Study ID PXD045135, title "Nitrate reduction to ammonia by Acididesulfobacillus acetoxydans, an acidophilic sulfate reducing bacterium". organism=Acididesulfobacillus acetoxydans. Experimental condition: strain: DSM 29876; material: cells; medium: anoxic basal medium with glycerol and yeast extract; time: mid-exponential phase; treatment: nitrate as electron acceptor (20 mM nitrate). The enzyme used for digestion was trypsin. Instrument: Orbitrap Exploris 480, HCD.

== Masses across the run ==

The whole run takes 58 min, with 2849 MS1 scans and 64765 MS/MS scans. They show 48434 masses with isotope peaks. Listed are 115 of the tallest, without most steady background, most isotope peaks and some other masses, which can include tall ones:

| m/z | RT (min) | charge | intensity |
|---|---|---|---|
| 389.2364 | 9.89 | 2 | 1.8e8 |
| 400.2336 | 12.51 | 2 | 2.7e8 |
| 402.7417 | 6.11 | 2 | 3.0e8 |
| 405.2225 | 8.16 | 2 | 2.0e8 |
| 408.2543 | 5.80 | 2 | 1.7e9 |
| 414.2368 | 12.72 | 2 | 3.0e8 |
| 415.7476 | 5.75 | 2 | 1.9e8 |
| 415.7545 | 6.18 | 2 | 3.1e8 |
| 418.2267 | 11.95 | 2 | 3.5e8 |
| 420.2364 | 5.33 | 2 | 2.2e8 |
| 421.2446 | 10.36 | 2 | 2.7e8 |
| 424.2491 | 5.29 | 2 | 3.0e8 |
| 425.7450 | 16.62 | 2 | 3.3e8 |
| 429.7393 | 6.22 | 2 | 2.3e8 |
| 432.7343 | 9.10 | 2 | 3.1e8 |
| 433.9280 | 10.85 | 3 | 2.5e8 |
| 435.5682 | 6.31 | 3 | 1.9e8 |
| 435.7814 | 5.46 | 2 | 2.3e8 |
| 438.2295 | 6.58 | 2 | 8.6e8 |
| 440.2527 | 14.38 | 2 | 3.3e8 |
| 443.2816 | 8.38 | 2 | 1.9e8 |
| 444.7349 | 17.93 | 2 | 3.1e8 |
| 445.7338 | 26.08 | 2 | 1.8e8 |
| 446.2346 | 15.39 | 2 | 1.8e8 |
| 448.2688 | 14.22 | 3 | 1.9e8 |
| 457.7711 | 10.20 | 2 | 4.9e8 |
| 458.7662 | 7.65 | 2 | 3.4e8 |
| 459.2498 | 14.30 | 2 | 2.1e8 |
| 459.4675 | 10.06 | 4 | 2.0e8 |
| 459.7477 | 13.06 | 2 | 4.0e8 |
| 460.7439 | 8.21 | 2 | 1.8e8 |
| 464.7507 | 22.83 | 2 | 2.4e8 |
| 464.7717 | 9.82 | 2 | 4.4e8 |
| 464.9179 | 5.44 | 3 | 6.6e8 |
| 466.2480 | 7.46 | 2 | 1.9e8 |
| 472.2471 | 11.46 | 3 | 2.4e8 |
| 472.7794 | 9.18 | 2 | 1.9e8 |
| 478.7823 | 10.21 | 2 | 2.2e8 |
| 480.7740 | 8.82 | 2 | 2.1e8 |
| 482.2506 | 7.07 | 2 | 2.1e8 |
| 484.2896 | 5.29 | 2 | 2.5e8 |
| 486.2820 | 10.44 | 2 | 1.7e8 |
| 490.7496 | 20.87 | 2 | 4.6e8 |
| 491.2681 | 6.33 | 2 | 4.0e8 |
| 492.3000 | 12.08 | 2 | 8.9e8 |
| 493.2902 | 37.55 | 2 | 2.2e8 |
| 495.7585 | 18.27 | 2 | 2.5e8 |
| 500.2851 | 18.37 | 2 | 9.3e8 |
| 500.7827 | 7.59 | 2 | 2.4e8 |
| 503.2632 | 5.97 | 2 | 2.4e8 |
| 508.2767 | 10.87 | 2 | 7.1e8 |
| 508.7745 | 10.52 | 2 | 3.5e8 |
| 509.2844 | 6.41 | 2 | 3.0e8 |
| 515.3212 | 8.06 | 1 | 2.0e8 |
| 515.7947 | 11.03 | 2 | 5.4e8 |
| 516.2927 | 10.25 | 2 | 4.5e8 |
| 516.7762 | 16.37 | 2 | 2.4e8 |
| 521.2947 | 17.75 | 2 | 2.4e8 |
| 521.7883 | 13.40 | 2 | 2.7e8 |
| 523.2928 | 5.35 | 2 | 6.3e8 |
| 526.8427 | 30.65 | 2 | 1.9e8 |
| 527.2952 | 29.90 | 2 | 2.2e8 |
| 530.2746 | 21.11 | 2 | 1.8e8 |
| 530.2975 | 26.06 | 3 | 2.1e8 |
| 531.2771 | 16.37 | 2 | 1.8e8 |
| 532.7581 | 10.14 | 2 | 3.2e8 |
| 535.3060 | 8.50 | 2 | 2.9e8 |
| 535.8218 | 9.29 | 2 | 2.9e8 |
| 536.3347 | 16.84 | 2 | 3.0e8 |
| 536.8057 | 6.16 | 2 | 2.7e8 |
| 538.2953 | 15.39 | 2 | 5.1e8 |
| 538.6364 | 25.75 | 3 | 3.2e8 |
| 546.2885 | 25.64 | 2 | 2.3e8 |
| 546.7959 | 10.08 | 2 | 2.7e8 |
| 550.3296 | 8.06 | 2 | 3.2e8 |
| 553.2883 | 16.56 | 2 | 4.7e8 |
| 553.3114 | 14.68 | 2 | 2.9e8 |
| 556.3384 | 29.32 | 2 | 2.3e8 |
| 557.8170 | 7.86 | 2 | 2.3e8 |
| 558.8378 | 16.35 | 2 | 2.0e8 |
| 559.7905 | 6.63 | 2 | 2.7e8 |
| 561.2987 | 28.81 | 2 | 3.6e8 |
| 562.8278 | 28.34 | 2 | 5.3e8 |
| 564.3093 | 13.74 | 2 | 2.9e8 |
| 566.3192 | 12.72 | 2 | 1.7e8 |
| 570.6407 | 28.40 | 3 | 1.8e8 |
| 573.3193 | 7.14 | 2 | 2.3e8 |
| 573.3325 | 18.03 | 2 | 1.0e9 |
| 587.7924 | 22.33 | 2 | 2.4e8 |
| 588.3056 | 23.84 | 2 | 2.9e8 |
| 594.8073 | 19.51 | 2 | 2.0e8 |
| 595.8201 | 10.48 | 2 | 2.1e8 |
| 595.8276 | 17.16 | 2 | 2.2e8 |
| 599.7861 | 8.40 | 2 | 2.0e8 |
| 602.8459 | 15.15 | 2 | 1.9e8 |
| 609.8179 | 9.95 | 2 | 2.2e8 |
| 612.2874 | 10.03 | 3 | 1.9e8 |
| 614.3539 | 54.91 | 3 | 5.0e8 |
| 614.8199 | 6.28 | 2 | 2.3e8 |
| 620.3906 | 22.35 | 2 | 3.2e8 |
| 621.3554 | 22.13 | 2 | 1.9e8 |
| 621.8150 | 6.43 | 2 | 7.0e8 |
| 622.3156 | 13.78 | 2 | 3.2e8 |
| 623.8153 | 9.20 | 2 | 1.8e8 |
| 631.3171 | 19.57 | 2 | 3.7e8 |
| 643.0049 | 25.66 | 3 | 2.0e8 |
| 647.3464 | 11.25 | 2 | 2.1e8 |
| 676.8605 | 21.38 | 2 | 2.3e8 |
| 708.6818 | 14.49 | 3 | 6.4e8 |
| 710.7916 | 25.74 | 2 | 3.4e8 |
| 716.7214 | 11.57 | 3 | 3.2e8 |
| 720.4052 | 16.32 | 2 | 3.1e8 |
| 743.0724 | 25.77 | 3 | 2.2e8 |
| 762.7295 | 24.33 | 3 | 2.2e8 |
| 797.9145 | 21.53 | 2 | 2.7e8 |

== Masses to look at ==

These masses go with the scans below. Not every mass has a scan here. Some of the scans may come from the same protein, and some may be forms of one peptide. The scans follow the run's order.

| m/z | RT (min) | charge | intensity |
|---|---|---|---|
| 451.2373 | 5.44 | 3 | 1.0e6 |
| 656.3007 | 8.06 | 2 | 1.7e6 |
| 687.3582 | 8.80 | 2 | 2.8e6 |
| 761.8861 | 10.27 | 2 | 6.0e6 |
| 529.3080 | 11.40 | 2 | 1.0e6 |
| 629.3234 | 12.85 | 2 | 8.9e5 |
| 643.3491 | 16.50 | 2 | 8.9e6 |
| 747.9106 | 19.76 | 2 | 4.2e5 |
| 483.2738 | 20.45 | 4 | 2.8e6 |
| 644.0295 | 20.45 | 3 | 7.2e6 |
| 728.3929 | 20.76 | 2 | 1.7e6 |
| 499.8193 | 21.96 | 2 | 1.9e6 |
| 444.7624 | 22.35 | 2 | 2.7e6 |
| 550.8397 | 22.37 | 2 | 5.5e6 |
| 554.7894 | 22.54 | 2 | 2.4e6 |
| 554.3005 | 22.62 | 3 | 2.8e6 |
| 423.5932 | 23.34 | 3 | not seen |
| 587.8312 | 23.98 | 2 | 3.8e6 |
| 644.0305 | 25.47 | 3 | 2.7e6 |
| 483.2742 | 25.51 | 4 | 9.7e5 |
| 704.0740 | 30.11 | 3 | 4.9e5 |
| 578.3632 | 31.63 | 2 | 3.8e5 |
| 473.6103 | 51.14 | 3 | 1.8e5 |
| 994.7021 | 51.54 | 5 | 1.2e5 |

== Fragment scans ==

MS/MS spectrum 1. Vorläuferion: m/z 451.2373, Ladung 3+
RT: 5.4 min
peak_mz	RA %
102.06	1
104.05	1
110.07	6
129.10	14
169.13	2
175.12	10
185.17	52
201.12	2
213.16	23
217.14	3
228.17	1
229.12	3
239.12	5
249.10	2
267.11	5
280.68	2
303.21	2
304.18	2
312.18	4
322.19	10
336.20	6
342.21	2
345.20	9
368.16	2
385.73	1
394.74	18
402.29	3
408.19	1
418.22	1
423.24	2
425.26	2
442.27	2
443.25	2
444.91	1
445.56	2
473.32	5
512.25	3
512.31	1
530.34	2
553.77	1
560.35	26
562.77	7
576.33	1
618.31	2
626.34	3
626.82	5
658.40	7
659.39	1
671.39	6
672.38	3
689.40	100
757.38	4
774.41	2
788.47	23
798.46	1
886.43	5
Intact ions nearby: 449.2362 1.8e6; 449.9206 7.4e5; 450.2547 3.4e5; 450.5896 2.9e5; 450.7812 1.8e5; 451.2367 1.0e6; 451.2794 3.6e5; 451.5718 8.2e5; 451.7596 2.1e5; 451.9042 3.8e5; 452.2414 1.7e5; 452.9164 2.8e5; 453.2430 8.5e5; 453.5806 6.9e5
Candidate: VKTHEMNSIHR [high]
Source protein: Iron-sulfur cluster carrier protein (DEACI_2121, A0A8S0WNR6)
Marked peaks: 102.06 imm. E, 104.05 imm. M, 110.07 imm. H, 175.12 y(1), 228.17 b(2), 312.18 y(2), 418.22 y(10)(3+), 425.26 y(3), 445.56 p-17(3+), 512.25 y(8)(2+), 553.77 y(9)-18(2+), 562.77 y(9)(2+), 618.31 y(10)-17(2+), 626.34 y(5), 626.82 y(10)(2+), 757.38 y(6), 886.43 y(7)
Probable second peptide in the scan: IVESAVKR [z=2] - 213.16 b(2), 303.21 y(2), 342.21 b(3), 402.29 y(3), 473.32 y(4), 560.35 y(5), 689.40 y(6), 788.47 y(7)

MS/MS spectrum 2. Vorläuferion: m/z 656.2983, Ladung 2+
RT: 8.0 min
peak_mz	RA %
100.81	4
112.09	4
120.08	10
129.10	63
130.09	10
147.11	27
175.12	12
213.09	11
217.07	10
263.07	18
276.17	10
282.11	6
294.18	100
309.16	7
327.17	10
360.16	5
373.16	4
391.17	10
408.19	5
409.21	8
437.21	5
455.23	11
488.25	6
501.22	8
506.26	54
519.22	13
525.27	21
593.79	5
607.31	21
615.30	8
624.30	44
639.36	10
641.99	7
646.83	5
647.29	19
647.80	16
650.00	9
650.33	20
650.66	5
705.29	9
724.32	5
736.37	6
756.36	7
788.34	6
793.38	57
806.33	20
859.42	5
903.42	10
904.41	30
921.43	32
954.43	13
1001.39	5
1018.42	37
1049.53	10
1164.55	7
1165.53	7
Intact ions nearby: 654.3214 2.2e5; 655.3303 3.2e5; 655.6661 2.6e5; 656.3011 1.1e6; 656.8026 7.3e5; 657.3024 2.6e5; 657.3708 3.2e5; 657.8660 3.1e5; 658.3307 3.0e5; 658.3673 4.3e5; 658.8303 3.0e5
Candidate: M[Oxidation]DKQGETPDFK [very high]
Source protein: Iron-sulfur cluster carrier protein (DEACI_2121, A0A8S0WNR6)
Marked peaks: 120.08 imm. F, 129.10 y(1)-18, 130.09 y(1)-17, 147.11 y(1), 213.09 internal PD, 263.07 b(2), 276.17 y(2)-18, 294.18 y(2), 327.17 b(3)-64, 360.16 internal PDF, 373.16 b(3)-18, 391.17 b(3), 409.21 y(3), 455.23 b(4)-64, 488.25 y(4)-18, 501.22 b(4)-18, 506.26 y(4), 519.22 b(4), 525.27 y(9)(2+), 607.31 y(5), 624.30 p-64(2+), 647.29 p-18(2+), 647.80 p-17(2+), 705.29 b(6), 788.34 b(7)-18, 793.38 y(7), 806.33 b(7), 903.42 y(8)-18, 904.41 y(8)-17, 921.43 y(8), 1001.39 b(9)-17, 1018.42 b(9), 1049.53 y(9), 1164.55 y(10)

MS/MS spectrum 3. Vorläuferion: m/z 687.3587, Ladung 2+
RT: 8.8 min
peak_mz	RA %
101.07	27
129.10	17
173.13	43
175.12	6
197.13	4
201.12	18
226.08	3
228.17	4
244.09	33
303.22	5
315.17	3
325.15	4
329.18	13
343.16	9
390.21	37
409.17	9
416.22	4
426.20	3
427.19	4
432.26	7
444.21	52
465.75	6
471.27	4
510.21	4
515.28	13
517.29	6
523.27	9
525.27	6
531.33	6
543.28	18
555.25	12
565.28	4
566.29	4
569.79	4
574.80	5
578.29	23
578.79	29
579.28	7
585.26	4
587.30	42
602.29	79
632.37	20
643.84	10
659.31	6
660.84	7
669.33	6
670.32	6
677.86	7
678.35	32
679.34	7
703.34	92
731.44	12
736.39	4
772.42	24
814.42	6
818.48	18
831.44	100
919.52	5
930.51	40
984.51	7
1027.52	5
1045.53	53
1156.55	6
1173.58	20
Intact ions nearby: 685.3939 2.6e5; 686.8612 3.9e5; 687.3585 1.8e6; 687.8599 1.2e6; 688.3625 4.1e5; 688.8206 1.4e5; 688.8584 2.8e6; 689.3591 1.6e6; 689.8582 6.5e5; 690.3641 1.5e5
Candidate: SLQDVKTPDQSR [very high]
Source protein: 3-deoxy-8-phosphooctulonate synthase/3-deoxy-7-phosphoheptulonate synthase (DEACI_3137, A0A8S0X1Z1)
Marked peaks: 101.07 imm. Q, 173.13 a(2), 175.12 y(1), 201.12 b(2), 228.17 internal VK, 244.09 internal QD, 329.18 b(3), 343.16 y(6)-18(2+), 390.21 y(3), 416.22 y(7)(2+), 426.20 b(4)-18, 427.19 b(4)-17, 444.21 b(4), 465.75 y(8)(2+), 515.28 a(5), 523.27 y(9)(2+), 525.27 b(5)-18, 543.28 b(5), 578.29 y(10)-18(2+), 578.79 y(10)-17(2+), 585.26 y(5)-17, 587.30 y(10)(2+), 602.29 y(5), 643.84 y(11)(2+), 678.35 p-18(2+), 703.34 y(6), 772.42 b(7), 814.42 y(7)-17, 831.44 y(7), 930.51 y(8), 984.51 b(9), 1027.52 y(9)-18, 1045.53 y(9), 1156.55 y(10)-17, 1173.58 y(10)

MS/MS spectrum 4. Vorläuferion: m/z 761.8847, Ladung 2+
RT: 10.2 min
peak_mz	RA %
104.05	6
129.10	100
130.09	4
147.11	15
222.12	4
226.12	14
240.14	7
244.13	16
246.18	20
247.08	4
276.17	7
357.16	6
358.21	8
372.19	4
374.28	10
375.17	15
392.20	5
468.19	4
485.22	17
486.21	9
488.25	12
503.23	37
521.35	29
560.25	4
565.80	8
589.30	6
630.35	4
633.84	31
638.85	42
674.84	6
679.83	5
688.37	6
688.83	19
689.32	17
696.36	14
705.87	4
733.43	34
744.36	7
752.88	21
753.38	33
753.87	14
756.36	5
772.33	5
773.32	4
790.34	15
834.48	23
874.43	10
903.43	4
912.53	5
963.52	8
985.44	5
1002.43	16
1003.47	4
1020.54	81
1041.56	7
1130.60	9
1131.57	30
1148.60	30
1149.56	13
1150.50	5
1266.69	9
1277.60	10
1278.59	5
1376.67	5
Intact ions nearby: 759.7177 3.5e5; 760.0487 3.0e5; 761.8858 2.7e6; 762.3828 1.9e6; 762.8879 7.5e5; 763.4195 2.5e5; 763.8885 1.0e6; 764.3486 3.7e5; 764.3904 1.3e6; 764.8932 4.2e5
Candidate: MDKQGETPDFKVK [very high]
Source protein: Iron-sulfur cluster carrier protein (DEACI_2121, A0A8S0WNR6)
Marked peaks: 104.05 imm. M, 129.10 y(1)-18, 130.09 y(1)-17, 147.11 y(1), 244.13 internal DK, 246.18 y(2), 247.08 b(2), 276.17 internal FK, 357.16 b(3)-18, 358.21 y(6)-18(2+), 372.19 internal DKQ, 374.28 y(3), 375.17 b(3), 485.22 b(4)-18, 486.21 b(4)-17, 488.25 internal PDFK, 503.23 b(4), 521.35 y(4), 560.25 b(5), 565.80 y(10)-18(2+), 638.85 y(11)(2+), 679.83 b(12)-18(2+), 688.83 b(12)(2+), 696.36 y(12)(2+), 733.43 y(6), 752.88 p-18(2+), 753.38 p-18(2+) isotope, 772.33 b(7)-18, 773.32 b(7)-17, 790.34 b(7), 834.48 y(7), 963.52 y(8), 1002.43 b(9), 1020.54 y(9), 1131.57 y(10)-17, 1148.60 y(10), 1277.60 b(11), 1376.67 b(12)

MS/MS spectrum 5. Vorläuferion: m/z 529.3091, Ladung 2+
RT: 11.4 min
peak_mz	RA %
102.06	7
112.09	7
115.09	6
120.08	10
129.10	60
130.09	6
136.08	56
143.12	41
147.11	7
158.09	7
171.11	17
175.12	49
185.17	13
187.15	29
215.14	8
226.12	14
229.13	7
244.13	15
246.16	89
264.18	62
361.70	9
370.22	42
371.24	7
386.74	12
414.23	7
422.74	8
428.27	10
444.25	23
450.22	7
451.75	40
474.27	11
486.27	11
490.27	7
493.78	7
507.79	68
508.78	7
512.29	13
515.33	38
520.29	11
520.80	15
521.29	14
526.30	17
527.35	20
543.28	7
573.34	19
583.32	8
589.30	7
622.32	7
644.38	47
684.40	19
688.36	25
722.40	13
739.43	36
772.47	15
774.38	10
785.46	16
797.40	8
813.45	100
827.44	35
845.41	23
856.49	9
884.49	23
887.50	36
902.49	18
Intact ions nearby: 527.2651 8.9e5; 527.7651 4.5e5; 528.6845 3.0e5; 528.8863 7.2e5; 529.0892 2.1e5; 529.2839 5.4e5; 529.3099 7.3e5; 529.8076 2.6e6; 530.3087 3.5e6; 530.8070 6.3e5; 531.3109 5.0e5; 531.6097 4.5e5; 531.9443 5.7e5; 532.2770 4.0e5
Candidate: AVDKEGLLGR [very high]
Source protein: P-loop containing nucleoside triphosphate hydrolase (DEACI_0619, A0A8S0VVQ9)
Marked peaks: 102.06 imm. E, 112.09 imm. R-17, 143.12 a(2), 158.09 y(1)-17, 171.11 b(2), 175.12 y(1), 386.74 y(7)(2+), 444.25 y(8)(2+), 493.78 y(9)(2+), 515.33 y(5), 520.80 p-17(2+), 543.28 b(5), 644.38 y(6), 772.47 y(7), 887.50 y(8)
Probable second peptide in the scan: TIRDVVEAR [z=2] - 215.14 b(2), 246.16 y(2), 371.24 b(3), 474.27 y(4), 486.27 b(4), 573.34 y(5), 688.36 y(6), 813.45 b(7), 884.49 b(8)

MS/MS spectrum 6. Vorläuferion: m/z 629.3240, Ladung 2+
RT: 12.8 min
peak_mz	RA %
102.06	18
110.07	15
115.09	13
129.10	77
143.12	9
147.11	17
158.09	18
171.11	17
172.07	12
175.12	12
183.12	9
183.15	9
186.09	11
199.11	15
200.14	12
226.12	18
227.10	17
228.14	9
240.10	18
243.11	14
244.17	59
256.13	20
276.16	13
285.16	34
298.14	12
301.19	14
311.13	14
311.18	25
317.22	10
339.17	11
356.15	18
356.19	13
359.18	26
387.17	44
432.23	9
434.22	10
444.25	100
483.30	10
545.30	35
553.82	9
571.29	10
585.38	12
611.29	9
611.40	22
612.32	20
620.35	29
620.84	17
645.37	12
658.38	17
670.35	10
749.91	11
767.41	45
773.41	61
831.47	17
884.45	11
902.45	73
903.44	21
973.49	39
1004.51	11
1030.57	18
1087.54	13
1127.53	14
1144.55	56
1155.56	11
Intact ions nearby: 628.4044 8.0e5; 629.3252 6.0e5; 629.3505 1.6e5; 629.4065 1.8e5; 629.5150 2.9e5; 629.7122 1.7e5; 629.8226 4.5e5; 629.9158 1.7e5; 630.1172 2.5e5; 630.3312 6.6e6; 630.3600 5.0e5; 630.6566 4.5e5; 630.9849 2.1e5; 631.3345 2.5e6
Candidate: IGNAEDLTPAEK [very high]
Source protein: 2Fe-2S ferredoxin-type iron-sulfur binding domain protein (DEACI_1433, A0A8S0X4H8)
Marked peaks: 102.06 imm. E, 129.10 y(1)-18, 143.12 a(2), 147.11 y(1), 171.11 b(2), 243.11 internal GNA, 276.16 y(2), 285.16 b(3), 298.14 internal PAE, 339.17 b(4)-17, 356.19 b(4), 444.25 y(4), 545.30 y(5), 658.38 y(6), 773.41 y(7), 902.45 y(8), 973.49 y(9), 1087.54 y(10), 1127.53 y(11)-17, 1144.55 y(11)

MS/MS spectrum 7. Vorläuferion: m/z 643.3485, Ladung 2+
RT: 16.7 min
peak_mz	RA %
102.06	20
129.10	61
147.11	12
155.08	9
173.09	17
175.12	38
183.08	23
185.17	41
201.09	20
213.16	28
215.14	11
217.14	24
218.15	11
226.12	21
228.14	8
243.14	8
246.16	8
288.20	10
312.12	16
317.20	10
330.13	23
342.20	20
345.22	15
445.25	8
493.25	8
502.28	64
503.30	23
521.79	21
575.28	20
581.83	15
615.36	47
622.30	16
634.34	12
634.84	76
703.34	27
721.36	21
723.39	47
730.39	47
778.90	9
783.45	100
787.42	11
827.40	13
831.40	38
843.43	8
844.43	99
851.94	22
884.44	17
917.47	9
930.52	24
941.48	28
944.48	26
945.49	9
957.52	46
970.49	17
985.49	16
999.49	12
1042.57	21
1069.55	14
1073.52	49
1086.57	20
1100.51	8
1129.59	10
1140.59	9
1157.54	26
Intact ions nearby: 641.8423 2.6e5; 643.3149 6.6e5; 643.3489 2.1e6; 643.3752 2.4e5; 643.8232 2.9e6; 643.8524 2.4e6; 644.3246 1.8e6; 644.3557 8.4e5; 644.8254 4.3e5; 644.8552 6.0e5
Candidate: LVELQQAEAER [very high]
Source protein: Cytidylate kinase (cmk, A0A8S0WPN0)
Marked peaks: 102.06 imm. E, 175.12 y(1), 185.17 a(2), 213.16 b(2), 312.12 internal EAE-18, 330.13 internal EAE, 342.20 b(3), 575.28 y(5), 634.34 p-18(2+), 703.34 y(6), 831.40 y(7), 944.48 y(8), 1073.52 y(9)

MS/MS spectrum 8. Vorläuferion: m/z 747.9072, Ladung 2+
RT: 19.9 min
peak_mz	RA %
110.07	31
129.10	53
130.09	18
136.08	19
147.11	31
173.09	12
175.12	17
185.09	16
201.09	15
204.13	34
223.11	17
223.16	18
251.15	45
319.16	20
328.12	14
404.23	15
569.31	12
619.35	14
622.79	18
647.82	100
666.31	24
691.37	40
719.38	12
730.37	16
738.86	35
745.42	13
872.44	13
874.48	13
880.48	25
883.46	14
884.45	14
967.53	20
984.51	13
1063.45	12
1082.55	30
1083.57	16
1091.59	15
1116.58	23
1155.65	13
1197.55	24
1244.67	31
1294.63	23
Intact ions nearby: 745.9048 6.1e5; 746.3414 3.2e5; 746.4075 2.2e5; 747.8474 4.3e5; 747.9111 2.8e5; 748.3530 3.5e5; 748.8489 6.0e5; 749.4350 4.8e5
Candidate: LHKNQEILDAWK [very high]
Source protein: Uncharacterized protein (DEACI_0292, A0A8S0XAB8)
Marked peaks: 110.07 imm. H, 129.10 y(1)-18, 130.09 y(1)-17, 147.11 y(1), 223.16 a(2), 251.15 b(2), 404.23 y(3), 691.37 y(11)(2+), 874.48 y(7), 1091.59 b(9), 1116.58 y(9), 1244.67 y(10)

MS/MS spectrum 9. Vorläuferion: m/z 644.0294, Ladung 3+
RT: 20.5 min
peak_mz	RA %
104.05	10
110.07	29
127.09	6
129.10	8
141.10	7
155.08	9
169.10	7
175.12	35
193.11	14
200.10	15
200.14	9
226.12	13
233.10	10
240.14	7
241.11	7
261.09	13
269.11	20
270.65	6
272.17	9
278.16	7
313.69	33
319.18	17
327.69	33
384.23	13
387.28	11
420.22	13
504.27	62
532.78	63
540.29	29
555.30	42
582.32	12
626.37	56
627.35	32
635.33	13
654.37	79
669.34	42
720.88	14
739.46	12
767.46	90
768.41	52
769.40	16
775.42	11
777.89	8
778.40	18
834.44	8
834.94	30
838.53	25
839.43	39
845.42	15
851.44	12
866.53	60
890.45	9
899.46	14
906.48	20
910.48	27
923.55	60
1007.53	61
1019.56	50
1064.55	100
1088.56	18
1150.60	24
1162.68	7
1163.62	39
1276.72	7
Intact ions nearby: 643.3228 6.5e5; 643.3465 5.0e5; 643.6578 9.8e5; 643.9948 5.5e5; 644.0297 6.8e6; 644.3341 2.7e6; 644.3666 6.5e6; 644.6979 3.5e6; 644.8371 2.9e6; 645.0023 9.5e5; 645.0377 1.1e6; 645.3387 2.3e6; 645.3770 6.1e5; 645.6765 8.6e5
Candidate: IRGNNVLVGPAAVEHLDR [very high]
Source protein: Uncharacterized protein (DEACI_0292, A0A8S0XAB8)
Marked peaks: 110.07 imm. H, 127.09 b(2)-17(2+), 141.10 internal PA-28, 155.08 internal GP, 169.10 internal PA, 175.12 y(1), 226.12 internal GPA, 240.14 internal PAA, 270.65 y(4)(2+), 278.16 b(5)(2+), 319.18 b(6)-17(2+), 327.69 b(6)(2+), 384.23 b(7)(2+), 420.22 y(7)(2+), 504.27 y(9)(2+), 532.78 y(10)(2+), 540.29 y(4), 555.30 b(5), 582.32 y(11)(2+), 654.37 b(6), 669.34 y(5), 739.46 a(7), 767.46 b(7), 838.53 a(8), 866.53 b(8), 910.48 y(8), 923.55 b(9), 1007.53 y(9), 1064.55 y(10), 1162.68 b(12), 1163.62 y(11), 1276.72 y(12)

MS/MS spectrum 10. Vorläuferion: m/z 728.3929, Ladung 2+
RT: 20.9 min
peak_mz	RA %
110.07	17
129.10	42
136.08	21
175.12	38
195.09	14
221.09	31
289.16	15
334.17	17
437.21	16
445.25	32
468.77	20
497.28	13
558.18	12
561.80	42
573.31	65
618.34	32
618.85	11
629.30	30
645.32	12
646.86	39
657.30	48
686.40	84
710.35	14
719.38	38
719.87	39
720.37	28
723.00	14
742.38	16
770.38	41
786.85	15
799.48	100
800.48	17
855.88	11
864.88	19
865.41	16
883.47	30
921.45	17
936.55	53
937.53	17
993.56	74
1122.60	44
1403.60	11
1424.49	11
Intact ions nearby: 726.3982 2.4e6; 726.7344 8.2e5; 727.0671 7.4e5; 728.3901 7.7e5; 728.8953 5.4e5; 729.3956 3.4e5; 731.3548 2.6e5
Candidate: YGLEGHLIQGVNR [very high]
Source protein: 3-deoxy-8-phosphooctulonate synthase/3-deoxy-7-phosphoheptulonate synthase (DEACI_3137, A0A8S0X1Z1)
Marked peaks: 110.07 imm. H, 136.08 imm. Y, 175.12 y(1), 195.09 internal GH, 221.09 b(2), 289.16 y(2), 334.17 b(3), 437.21 internal LEGH, 445.25 y(4), 468.77 y(8)(2+), 497.28 y(9)(2+), 561.80 y(10)(2+), 573.31 y(5), 618.34 y(11)(2+), 629.30 a(6), 646.86 y(12)(2+), 657.30 b(6), 686.40 y(6), 719.38 p-18(2+), 719.87 p-17(2+), 770.38 b(7), 799.48 y(7), 883.47 b(8), 936.55 y(8), 993.56 y(9), 1122.60 y(10)

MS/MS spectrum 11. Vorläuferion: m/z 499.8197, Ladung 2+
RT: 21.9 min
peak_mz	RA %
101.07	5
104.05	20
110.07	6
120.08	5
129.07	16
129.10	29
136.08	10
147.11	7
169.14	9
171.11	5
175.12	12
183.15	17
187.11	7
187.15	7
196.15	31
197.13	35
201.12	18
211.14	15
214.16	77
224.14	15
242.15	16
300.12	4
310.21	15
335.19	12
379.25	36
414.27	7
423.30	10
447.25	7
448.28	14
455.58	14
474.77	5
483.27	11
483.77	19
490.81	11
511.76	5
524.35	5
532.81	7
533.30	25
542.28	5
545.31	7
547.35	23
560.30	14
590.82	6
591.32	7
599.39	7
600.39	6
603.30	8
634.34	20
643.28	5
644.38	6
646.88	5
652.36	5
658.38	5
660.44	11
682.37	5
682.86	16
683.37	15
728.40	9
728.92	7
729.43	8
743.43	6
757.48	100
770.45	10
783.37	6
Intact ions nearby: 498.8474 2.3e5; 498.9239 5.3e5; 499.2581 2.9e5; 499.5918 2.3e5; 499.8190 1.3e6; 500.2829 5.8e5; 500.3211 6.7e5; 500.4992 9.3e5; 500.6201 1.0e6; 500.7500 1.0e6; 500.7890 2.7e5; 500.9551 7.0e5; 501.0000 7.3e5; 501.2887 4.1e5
Candidate: QIPIVLTSK [very high]
Source protein: N-acetylmuramoyl-L-alanine amidase (DEACI_2792, A0A8S0X612)
Marked peaks: 101.07 a(1), 129.10 y(1)-18, 147.11 y(1), 214.16 a(2), 224.14 b(2)-18, 242.15 b(2), 310.21 internal PIV, 335.19 y(3), 379.25 y(7)(2+), 423.30 internal IPIV, 448.28 y(4), 490.81 p-18(2+), 547.35 y(5), 660.44 y(6), 757.48 y(7)

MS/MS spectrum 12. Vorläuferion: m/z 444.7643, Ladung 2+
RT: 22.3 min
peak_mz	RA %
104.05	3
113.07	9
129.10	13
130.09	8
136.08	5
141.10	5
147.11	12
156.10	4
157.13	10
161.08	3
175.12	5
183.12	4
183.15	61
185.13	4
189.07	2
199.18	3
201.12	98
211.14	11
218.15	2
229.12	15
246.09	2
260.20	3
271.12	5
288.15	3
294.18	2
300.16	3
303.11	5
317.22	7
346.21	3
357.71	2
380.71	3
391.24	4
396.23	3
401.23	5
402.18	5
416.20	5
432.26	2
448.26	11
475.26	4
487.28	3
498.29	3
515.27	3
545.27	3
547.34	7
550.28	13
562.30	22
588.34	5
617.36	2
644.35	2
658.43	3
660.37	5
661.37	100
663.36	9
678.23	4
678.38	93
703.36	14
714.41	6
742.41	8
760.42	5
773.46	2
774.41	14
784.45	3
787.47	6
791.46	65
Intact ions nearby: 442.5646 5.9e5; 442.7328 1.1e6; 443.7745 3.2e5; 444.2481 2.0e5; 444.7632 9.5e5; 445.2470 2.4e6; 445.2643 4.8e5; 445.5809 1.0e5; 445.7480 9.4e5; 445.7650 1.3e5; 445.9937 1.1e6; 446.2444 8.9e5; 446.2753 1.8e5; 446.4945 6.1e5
Candidate: PIMRPFK [very high]
Source protein: 3-deoxy-8-phosphooctulonate synthase/3-deoxy-7-phosphoheptulonate synthase (DEACI_3137, A0A8S0X1Z1)
Marked peaks: 104.05 imm. M, 129.10 y(1)-18, 130.09 y(1)-17, 147.11 y(1), 183.15 a(2), 211.14 b(2), 294.18 y(2), 391.24 y(3), 396.23 y(6)(2+), 401.23 internal IMR, 498.29 b(4), 547.34 y(4), 678.38 y(5), 714.41 a(6), 742.41 b(6), 791.46 y(6)

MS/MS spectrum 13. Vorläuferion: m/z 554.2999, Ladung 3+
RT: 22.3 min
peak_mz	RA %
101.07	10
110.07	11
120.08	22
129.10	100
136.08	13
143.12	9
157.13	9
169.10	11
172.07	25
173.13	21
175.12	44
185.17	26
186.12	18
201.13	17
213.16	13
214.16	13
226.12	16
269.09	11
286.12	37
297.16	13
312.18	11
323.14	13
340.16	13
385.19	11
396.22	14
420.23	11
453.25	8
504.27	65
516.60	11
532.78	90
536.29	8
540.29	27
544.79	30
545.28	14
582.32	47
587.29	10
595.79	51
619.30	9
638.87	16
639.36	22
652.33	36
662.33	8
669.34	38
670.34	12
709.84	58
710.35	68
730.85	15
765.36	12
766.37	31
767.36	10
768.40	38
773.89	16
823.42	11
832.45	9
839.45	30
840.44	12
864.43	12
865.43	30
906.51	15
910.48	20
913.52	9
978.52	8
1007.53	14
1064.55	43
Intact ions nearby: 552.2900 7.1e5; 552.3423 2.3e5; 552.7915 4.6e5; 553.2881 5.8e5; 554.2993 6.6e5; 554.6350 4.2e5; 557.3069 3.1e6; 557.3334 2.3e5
Against scan 9, this peptide measures about 269.19 Da lighter. The peaks in common include scan 9's y(5), y(7)(2+), y(8), y(9), y(9)(2+), y(10), y(10)(2+) and y(11)(2+). Shifted by that mass: that scan's b(5) to 286.12 (b(3) here), b(6) to 385.19 (b(4) here).
Candidate: GNNVLVGPAAVEHLDR [very high]
Source protein: Uncharacterized protein (DEACI_0292, A0A8S0XAB8)
Marked peaks: 110.07 imm. H, 172.07 b(2), 175.12 y(1), 269.09 b(3)-17, 286.12 b(3), 297.16 internal GPAA, 385.19 b(4), 420.23 y(7)(2+), 504.27 y(9)(2+), 532.78 y(10)(2+), 540.29 y(4), 582.32 y(11)(2+), 638.87 y(12)(2+), 669.34 y(5), 768.40 y(6), 839.45 y(7), 910.48 y(8), 1007.53 y(9), 1064.55 y(10)

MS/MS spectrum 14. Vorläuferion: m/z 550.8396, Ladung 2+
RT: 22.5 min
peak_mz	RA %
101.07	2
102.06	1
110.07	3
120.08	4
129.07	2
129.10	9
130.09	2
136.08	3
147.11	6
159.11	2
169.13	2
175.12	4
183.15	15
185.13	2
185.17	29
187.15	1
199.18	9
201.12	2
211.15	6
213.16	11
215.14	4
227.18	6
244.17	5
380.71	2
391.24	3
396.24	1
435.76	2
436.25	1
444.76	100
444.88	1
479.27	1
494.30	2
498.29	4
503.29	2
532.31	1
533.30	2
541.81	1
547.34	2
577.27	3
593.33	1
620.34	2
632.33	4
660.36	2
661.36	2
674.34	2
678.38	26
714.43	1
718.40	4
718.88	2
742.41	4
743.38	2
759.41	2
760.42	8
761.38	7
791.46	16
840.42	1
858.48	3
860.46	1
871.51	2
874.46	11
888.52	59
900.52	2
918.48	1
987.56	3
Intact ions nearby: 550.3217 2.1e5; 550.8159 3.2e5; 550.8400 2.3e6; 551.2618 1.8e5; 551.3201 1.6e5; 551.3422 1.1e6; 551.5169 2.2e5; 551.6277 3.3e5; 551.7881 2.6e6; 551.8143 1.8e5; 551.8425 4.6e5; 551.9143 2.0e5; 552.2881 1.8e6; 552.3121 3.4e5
Compared with scan 12, this peptide measures about 212.15 Da heavier. The two peak together, so the shorter may have broken off the longer in the ion source. The peaks in common include scan 12's y(1), y(3), y(4), y(5), y(6) and y(6)(2+).
Candidate: IVPIMRPFK [very high]
Source protein: 3-deoxy-8-phosphooctulonate synthase/3-deoxy-7-phosphoheptulonate synthase (DEACI_3137, A0A8S0X1Z1)
Marked peaks: 120.08 imm. F, 129.10 y(1)-18, 130.09 y(1)-17, 147.11 y(1), 183.15 internal PI-28, 185.17 a(2), 211.15 internal PI, 213.16 b(2), 391.24 y(3), 396.24 y(6)(2+), 436.25 y(7)-17(2+), 444.76 y(7)(2+), 494.30 y(8)(2+), 547.34 y(4), 661.36 y(5)-17, 678.38 y(5), 742.41 internal PIMRPF, 791.46 y(6), 888.52 y(7)

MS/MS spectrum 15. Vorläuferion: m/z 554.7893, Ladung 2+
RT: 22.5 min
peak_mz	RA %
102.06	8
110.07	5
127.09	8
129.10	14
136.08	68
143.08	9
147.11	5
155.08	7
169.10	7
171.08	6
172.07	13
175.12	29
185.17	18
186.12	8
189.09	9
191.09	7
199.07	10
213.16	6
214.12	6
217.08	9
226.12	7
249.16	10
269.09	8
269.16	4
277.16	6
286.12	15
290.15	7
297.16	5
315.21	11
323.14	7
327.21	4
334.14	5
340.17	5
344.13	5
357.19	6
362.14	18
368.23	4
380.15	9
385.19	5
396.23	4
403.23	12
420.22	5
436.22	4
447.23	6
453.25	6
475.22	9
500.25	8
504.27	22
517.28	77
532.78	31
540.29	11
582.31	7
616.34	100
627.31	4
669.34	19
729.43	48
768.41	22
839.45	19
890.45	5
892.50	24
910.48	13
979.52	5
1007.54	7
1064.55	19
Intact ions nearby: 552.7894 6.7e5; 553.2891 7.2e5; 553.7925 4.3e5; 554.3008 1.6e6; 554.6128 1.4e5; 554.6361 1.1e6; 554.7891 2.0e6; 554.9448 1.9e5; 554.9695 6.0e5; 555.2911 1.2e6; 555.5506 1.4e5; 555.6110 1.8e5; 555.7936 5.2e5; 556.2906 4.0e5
Candidate: ESYLVNIDR [very high]
Source protein: Uncharacterized protein (DEACI_0292, A0A8S0XAB8)
Marked peaks: 102.06 a(1), 136.08 imm. Y, 175.12 y(1), 185.17 internal LV-28, 186.12 internal VN-28, 189.09 a(2), 199.07 b(2)-18, 213.16 internal LV, 214.12 internal VN, 217.08 b(2), 249.16 internal YL-28, 277.16 internal YL, 290.15 y(2), 327.21 internal LVN, 362.14 b(3)-18, 380.15 b(3), 403.23 y(3), 475.22 b(4)-18, 500.25 y(4)-17, 517.28 y(4), 616.34 y(5), 729.43 y(6), 892.50 y(7), 979.52 y(8)
Probable second peptide in the scan: GNNVLVGPAAVEHLDR [z=3] - 172.07 b(2), 286.12 b(3), 385.19 b(4), 540.29 y(4), 669.34 y(5), 768.41 y(6), 839.45 y(7), 910.48 y(8), 1007.54 y(9), 1064.55 y(10)

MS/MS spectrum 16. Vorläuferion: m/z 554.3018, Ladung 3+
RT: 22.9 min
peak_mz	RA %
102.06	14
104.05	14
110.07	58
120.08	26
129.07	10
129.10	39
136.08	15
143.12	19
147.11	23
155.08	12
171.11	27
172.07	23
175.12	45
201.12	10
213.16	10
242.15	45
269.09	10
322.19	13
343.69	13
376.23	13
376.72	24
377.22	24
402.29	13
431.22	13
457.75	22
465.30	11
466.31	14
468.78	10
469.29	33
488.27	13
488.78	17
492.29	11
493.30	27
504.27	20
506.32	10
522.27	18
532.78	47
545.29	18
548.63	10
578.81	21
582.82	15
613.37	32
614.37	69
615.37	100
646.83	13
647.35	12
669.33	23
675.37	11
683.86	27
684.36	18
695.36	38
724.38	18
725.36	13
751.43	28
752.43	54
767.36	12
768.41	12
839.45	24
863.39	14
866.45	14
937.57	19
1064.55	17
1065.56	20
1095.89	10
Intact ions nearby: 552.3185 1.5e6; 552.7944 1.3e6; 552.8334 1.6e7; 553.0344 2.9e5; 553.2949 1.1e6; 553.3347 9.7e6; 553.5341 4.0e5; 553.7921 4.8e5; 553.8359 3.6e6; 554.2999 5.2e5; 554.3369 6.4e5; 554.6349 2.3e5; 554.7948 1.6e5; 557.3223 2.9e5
Same precursor as scan 13. The peaks in common include scan 13's b(2), y(1), y(5), y(6), y(7), y(9)(2+), y(10) and y(10)(2+).
Candidate: GNNVLVGPAAVEHLDR [high]
Source protein: Uncharacterized protein (DEACI_0292, A0A8S0XAB8)
Marked peaks: 102.06 imm. E, 110.07 imm. H, 172.07 b(2), 175.12 y(1), 242.15 internal AAV, 269.09 b(3)-17, 504.27 y(9)(2+), 532.78 y(10)(2+), 669.33 y(5), 768.41 y(6), 839.45 y(7), 1064.55 y(10), 1065.56 y(10) isotope

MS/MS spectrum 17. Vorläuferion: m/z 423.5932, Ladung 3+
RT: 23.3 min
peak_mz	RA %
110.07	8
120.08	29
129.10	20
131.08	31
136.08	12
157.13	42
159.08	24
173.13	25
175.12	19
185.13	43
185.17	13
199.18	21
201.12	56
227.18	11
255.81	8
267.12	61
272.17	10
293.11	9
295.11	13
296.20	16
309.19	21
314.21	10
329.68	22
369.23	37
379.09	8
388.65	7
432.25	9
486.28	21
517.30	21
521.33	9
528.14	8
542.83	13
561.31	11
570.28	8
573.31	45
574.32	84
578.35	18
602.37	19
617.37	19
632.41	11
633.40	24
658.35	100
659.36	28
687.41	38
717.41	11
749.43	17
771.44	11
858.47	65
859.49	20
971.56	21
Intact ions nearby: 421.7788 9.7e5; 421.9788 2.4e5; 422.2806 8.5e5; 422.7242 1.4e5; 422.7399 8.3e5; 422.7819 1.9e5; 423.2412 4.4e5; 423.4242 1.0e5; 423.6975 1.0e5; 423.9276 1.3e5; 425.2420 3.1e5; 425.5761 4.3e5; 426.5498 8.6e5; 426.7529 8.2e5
Candidate: IALLSLPEKER [very high]
Source protein: 2Fe-2S ferredoxin-type iron-sulfur binding domain protein (DEACI_1433, A0A8S0X4H8)
Marked peaks: 157.13 a(2), 175.12 y(1), 185.13 b(2), 296.20 internal LLS-18, 314.21 internal LLS, 329.68 y(5)(2+), 432.25 y(3), 486.28 y(8)(2+), 542.83 y(9)(2+), 561.31 y(4), 578.35 y(10)(2+), 658.35 y(5), 771.44 y(6), 858.47 y(7), 971.56 y(8)

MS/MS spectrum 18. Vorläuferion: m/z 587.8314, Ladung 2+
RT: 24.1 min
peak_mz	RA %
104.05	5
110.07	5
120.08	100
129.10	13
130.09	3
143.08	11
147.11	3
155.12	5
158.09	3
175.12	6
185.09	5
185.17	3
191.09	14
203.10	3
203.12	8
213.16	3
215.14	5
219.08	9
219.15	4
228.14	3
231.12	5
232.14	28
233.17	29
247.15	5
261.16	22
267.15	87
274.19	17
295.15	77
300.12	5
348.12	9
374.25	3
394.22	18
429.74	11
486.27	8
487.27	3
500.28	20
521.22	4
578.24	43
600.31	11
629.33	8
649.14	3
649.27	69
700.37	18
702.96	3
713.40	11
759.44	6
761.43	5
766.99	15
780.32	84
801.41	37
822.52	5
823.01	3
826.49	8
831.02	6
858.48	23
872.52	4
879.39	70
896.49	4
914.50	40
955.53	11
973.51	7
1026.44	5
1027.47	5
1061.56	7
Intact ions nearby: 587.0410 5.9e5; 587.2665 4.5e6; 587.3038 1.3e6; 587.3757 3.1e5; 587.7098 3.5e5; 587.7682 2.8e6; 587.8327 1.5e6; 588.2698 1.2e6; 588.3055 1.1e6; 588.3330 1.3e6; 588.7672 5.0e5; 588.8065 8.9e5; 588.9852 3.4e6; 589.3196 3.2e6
Candidate: IFLTAEPEVR [very high]
Source protein: Cytidylate kinase (cmk, A0A8S0WPN0)
Marked peaks: 120.08 imm. F, 158.09 y(1)-17, 233.17 a(2), 261.16 b(2), 274.19 y(2), 374.25 b(3), 500.28 y(4), 629.33 y(5), 700.37 y(6), 801.41 y(7), 896.49 y(8)-18, 914.50 y(8), 1061.56 y(9)
Probable second peptide in the scan: SMELLNPDVR [z=2] - 219.08 b(2), 348.12 b(3), 486.27 y(4), 600.31 y(5), 713.40 y(6), 826.49 y(7), 955.53 y(8)

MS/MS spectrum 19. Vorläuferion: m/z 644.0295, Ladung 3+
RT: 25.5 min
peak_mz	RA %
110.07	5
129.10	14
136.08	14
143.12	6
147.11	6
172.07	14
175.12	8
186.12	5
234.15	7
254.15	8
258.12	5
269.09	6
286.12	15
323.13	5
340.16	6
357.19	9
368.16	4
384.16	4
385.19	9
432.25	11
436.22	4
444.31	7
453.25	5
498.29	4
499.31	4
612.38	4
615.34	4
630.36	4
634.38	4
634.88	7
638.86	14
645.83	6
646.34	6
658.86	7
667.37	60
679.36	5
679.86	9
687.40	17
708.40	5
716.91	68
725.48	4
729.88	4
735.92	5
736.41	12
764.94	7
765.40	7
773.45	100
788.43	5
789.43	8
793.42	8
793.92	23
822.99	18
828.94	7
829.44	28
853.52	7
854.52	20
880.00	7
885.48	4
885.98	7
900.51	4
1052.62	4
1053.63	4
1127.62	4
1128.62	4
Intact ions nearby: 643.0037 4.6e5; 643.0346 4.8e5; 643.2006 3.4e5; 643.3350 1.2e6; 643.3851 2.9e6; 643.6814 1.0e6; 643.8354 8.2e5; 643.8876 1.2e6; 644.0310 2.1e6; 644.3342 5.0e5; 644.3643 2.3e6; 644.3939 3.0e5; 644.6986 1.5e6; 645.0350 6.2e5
Against scan 16, the neutral mass is about 269.18 Da heavier. The peaks in common include scan 16's b(2) and y(1). Shifted by that mass, divided by the ion's charge: that scan's y(9)(2+) to 638.86 (y(11)(2+) here), y(10)(2+) to 667.37 (y(12)(2+) here).
Candidate: GNNVLVGPAAVEHLDRLR [high]
Source protein: Uncharacterized protein (DEACI_0292, A0A8S0XAB8)
Marked peaks: 110.07 imm. H, 172.07 b(2), 175.12 y(1), 254.15 internal VGP, 258.12 a(3), 269.09 b(3)-17, 286.12 b(3), 357.19 a(4), 368.16 b(4)-17, 385.19 b(4), 444.31 y(3), 638.86 y(11)(2+), 658.86 y(12)-17(2+), 667.37 y(12)(2+), 708.40 y(13)-17(2+), 716.91 y(13)(2+), 764.94 y(14)-17(2+), 773.45 y(14)(2+), 822.99 y(15)(2+), 880.00 y(16)(2+)

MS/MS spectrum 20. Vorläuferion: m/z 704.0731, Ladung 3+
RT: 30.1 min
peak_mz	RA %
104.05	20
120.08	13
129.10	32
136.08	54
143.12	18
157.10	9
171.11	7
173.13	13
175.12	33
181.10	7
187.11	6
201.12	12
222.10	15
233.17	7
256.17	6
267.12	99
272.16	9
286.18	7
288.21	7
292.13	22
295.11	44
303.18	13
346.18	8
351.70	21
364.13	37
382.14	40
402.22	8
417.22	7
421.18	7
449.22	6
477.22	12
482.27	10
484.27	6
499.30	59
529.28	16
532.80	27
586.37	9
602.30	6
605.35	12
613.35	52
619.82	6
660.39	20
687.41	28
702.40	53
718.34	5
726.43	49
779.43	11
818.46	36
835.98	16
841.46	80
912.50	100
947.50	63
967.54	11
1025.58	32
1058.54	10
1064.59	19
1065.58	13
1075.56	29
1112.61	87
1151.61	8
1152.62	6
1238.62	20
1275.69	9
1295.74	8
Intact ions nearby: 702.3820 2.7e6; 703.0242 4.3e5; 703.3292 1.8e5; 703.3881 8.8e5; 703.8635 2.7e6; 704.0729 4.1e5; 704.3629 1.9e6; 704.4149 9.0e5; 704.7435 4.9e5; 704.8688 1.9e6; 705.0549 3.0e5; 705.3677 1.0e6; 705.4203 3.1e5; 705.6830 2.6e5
Candidate: LKAPLLLTESNDIPPAVYR [low]
Source protein: N-acetylmuramoyl-L-alanine amidase (DEACI_2792, A0A8S0X612), if the peptide is right
Marked peaks: 136.08 imm. Y, 175.12 y(1), 303.18 y(5)(2+), 351.70 y(6)(2+), 605.35 y(5), 702.40 y(6), 912.50 y(8)-18, 1295.74 b(12)

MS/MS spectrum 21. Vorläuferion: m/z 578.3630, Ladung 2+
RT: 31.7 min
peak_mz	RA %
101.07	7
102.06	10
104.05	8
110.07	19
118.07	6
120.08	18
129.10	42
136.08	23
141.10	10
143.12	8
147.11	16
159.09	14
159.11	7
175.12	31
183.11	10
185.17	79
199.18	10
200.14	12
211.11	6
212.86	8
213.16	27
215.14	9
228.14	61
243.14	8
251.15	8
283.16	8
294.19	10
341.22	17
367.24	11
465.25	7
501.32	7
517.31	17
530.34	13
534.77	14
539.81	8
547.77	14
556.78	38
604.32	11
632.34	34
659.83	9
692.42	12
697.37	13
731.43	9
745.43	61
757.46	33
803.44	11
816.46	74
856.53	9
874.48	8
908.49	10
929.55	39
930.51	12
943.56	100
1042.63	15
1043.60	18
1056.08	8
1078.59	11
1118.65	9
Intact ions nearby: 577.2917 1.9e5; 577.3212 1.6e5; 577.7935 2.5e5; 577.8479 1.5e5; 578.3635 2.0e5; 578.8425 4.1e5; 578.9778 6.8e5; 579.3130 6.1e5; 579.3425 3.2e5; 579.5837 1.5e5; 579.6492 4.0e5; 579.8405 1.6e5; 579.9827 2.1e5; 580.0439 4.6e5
Candidate: IVSVNLLLER [very high]
Source protein: Iron-sulfur cluster carrier protein (DEACI_2121, A0A8S0WNR6)
Marked peaks: 102.06 imm. E, 175.12 y(1), 185.17 a(2), 213.16 b(2), 530.34 y(4), 757.46 y(6), 856.53 y(7), 943.56 y(8), 1042.63 y(9)
Probable second peptide in the scan: LNLALDALTGR [z=2] - 228.14 b(2), 341.22 b(3), 517.31 y(5), 632.34 y(6), 745.43 y(7), 816.46 y(8), 929.55 y(9)

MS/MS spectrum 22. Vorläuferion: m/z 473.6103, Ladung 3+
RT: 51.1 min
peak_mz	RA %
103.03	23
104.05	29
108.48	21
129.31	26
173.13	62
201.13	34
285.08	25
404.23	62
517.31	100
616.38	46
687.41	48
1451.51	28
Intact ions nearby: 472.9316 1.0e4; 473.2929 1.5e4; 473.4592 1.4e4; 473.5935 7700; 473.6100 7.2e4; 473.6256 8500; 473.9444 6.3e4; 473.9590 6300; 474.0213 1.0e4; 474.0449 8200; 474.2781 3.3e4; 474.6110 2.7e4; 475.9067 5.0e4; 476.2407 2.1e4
Candidate: SLVTSMLAVLTQR [high]
Source protein: Iron-sulfur cluster carrier protein (DEACI_2121, A0A8S0WNR6)
Marked peaks: 104.05 imm. M, 173.13 a(2), 201.13 b(2), 404.23 y(3), 517.31 y(4), 616.38 y(5), 687.41 y(6)

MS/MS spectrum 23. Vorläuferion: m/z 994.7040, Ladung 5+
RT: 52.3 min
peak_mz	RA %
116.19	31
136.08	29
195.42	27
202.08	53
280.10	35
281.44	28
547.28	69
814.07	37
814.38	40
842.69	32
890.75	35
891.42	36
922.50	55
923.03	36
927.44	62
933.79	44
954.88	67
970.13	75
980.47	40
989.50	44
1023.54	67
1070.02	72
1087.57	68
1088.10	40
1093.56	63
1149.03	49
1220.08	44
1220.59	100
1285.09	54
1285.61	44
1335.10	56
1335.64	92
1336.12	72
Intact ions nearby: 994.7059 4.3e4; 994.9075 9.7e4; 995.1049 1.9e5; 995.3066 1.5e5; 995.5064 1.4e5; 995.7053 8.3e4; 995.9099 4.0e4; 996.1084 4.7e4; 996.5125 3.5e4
Candidate: unidentified

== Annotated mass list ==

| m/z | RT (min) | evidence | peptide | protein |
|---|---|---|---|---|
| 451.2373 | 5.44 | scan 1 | VKTHEMNSIHR | Iron-sulfur cluster carrier protein (A0A8S0WNR6) |
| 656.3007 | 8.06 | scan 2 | M[Oxidation]DKQGETPDFK | Iron-sulfur cluster carrier protein (A0A8S0WNR6) |
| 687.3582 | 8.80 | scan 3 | SLQDVKTPDQSR | 3-deoxy-8-phosphooctulonate synthase/3-deoxy-7-phosphoheptulonate synthase (A0A8S0X1Z1) |
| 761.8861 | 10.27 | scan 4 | MDKQGETPDFKVK | Iron-sulfur cluster carrier protein (A0A8S0WNR6) |
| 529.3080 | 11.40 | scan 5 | AVDKEGLLGR | P-loop containing nucleoside triphosphate hydrolase (A0A8S0VVQ9) |
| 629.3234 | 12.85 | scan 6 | IGNAEDLTPAEK | 2Fe-2S ferredoxin-type iron-sulfur binding domain protein (A0A8S0X4H8) |
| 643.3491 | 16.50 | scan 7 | LVELQQAEAER | cmk |
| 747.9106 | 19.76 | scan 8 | LHKNQEILDAWK | Uncharacterized protein (A0A8S0XAB8) |
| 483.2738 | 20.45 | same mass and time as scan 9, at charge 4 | IRGNNVLVGPAAVEHLDR | Uncharacterized protein (A0A8S0XAB8) |
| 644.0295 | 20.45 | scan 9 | IRGNNVLVGPAAVEHLDR | Uncharacterized protein (A0A8S0XAB8) |
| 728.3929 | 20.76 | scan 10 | YGLEGHLIQGVNR | 3-deoxy-8-phosphooctulonate synthase/3-deoxy-7-phosphoheptulonate synthase (A0A8S0X1Z1) |
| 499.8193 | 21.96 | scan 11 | QIPIVLTSK | N-acetylmuramoyl-L-alanine amidase (A0A8S0X612) |
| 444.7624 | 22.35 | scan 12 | PIMRPFK | 3-deoxy-8-phosphooctulonate synthase/3-deoxy-7-phosphoheptulonate synthase (A0A8S0X1Z1) |
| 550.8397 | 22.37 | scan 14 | IVPIMRPFK | 3-deoxy-8-phosphooctulonate synthase/3-deoxy-7-phosphoheptulonate synthase (A0A8S0X1Z1) |
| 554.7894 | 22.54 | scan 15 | ESYLVNIDR | Uncharacterized protein (A0A8S0XAB8) |
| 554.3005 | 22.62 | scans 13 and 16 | GNNVLVGPAAVEHLDR | Uncharacterized protein (A0A8S0XAB8) |
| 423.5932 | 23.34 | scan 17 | IALLSLPEKER | 2Fe-2S ferredoxin-type iron-sulfur binding domain protein (A0A8S0X4H8) |
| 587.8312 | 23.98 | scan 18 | IFLTAEPEVR | cmk |
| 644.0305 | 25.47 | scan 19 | GNNVLVGPAAVEHLDRLR | Uncharacterized protein (A0A8S0XAB8) |
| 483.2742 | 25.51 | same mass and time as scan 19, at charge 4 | GNNVLVGPAAVEHLDRLR | Uncharacterized protein (A0A8S0XAB8) |
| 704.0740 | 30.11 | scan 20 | LKAPLLLTESNDIPPAVYR (uncertain) | N-acetylmuramoyl-L-alanine amidase (A0A8S0X612), if the peptide is right |
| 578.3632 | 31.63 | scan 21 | IVSVNLLLER | Iron-sulfur cluster carrier protein (A0A8S0WNR6) |
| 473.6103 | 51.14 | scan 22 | SLVTSMLAVLTQR | Iron-sulfur cluster carrier protein (A0A8S0WNR6) |
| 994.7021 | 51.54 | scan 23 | no label | - |

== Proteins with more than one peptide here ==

- Scans 1, 2, 4, 21 and 22: 5 peptides of Iron-sulfur cluster carrier protein (DEACI_2121, A0A8S0WNR6). These scans cover residues 1-22, 36-48 and 93-102 of its 268 residues.
- Scans 3, 10, 12 and 14: 4 peptides of 3-deoxy-8-phosphooctulonate synthase/3-deoxy-7-phosphoheptulonate synthase (DEACI_3137, A0A8S0X1Z1). These scans cover residues 24-36, 62-70 and 336-347 of its 352 residues.
- Scans 6 and 17: 2 peptides of 2Fe-2S ferredoxin-type iron-sulfur binding domain protein (DEACI_1433, A0A8S0X4H8). These scans cover residues 54-65 and 569-579 of its 608 residues.
- Scans 7 and 18: 2 peptides of Cytidylate kinase (cmk, A0A8S0WPN0). These scans cover residues 117-127 and 149-158 of its 229 residues.
- Scans 8, 9, 13, 15, 16 and 19: 5 peptides of Uncharacterized protein (DEACI_0292, A0A8S0XAB8). These scans cover residues 103-114, 132-151 and 176-184 of its 220 residues.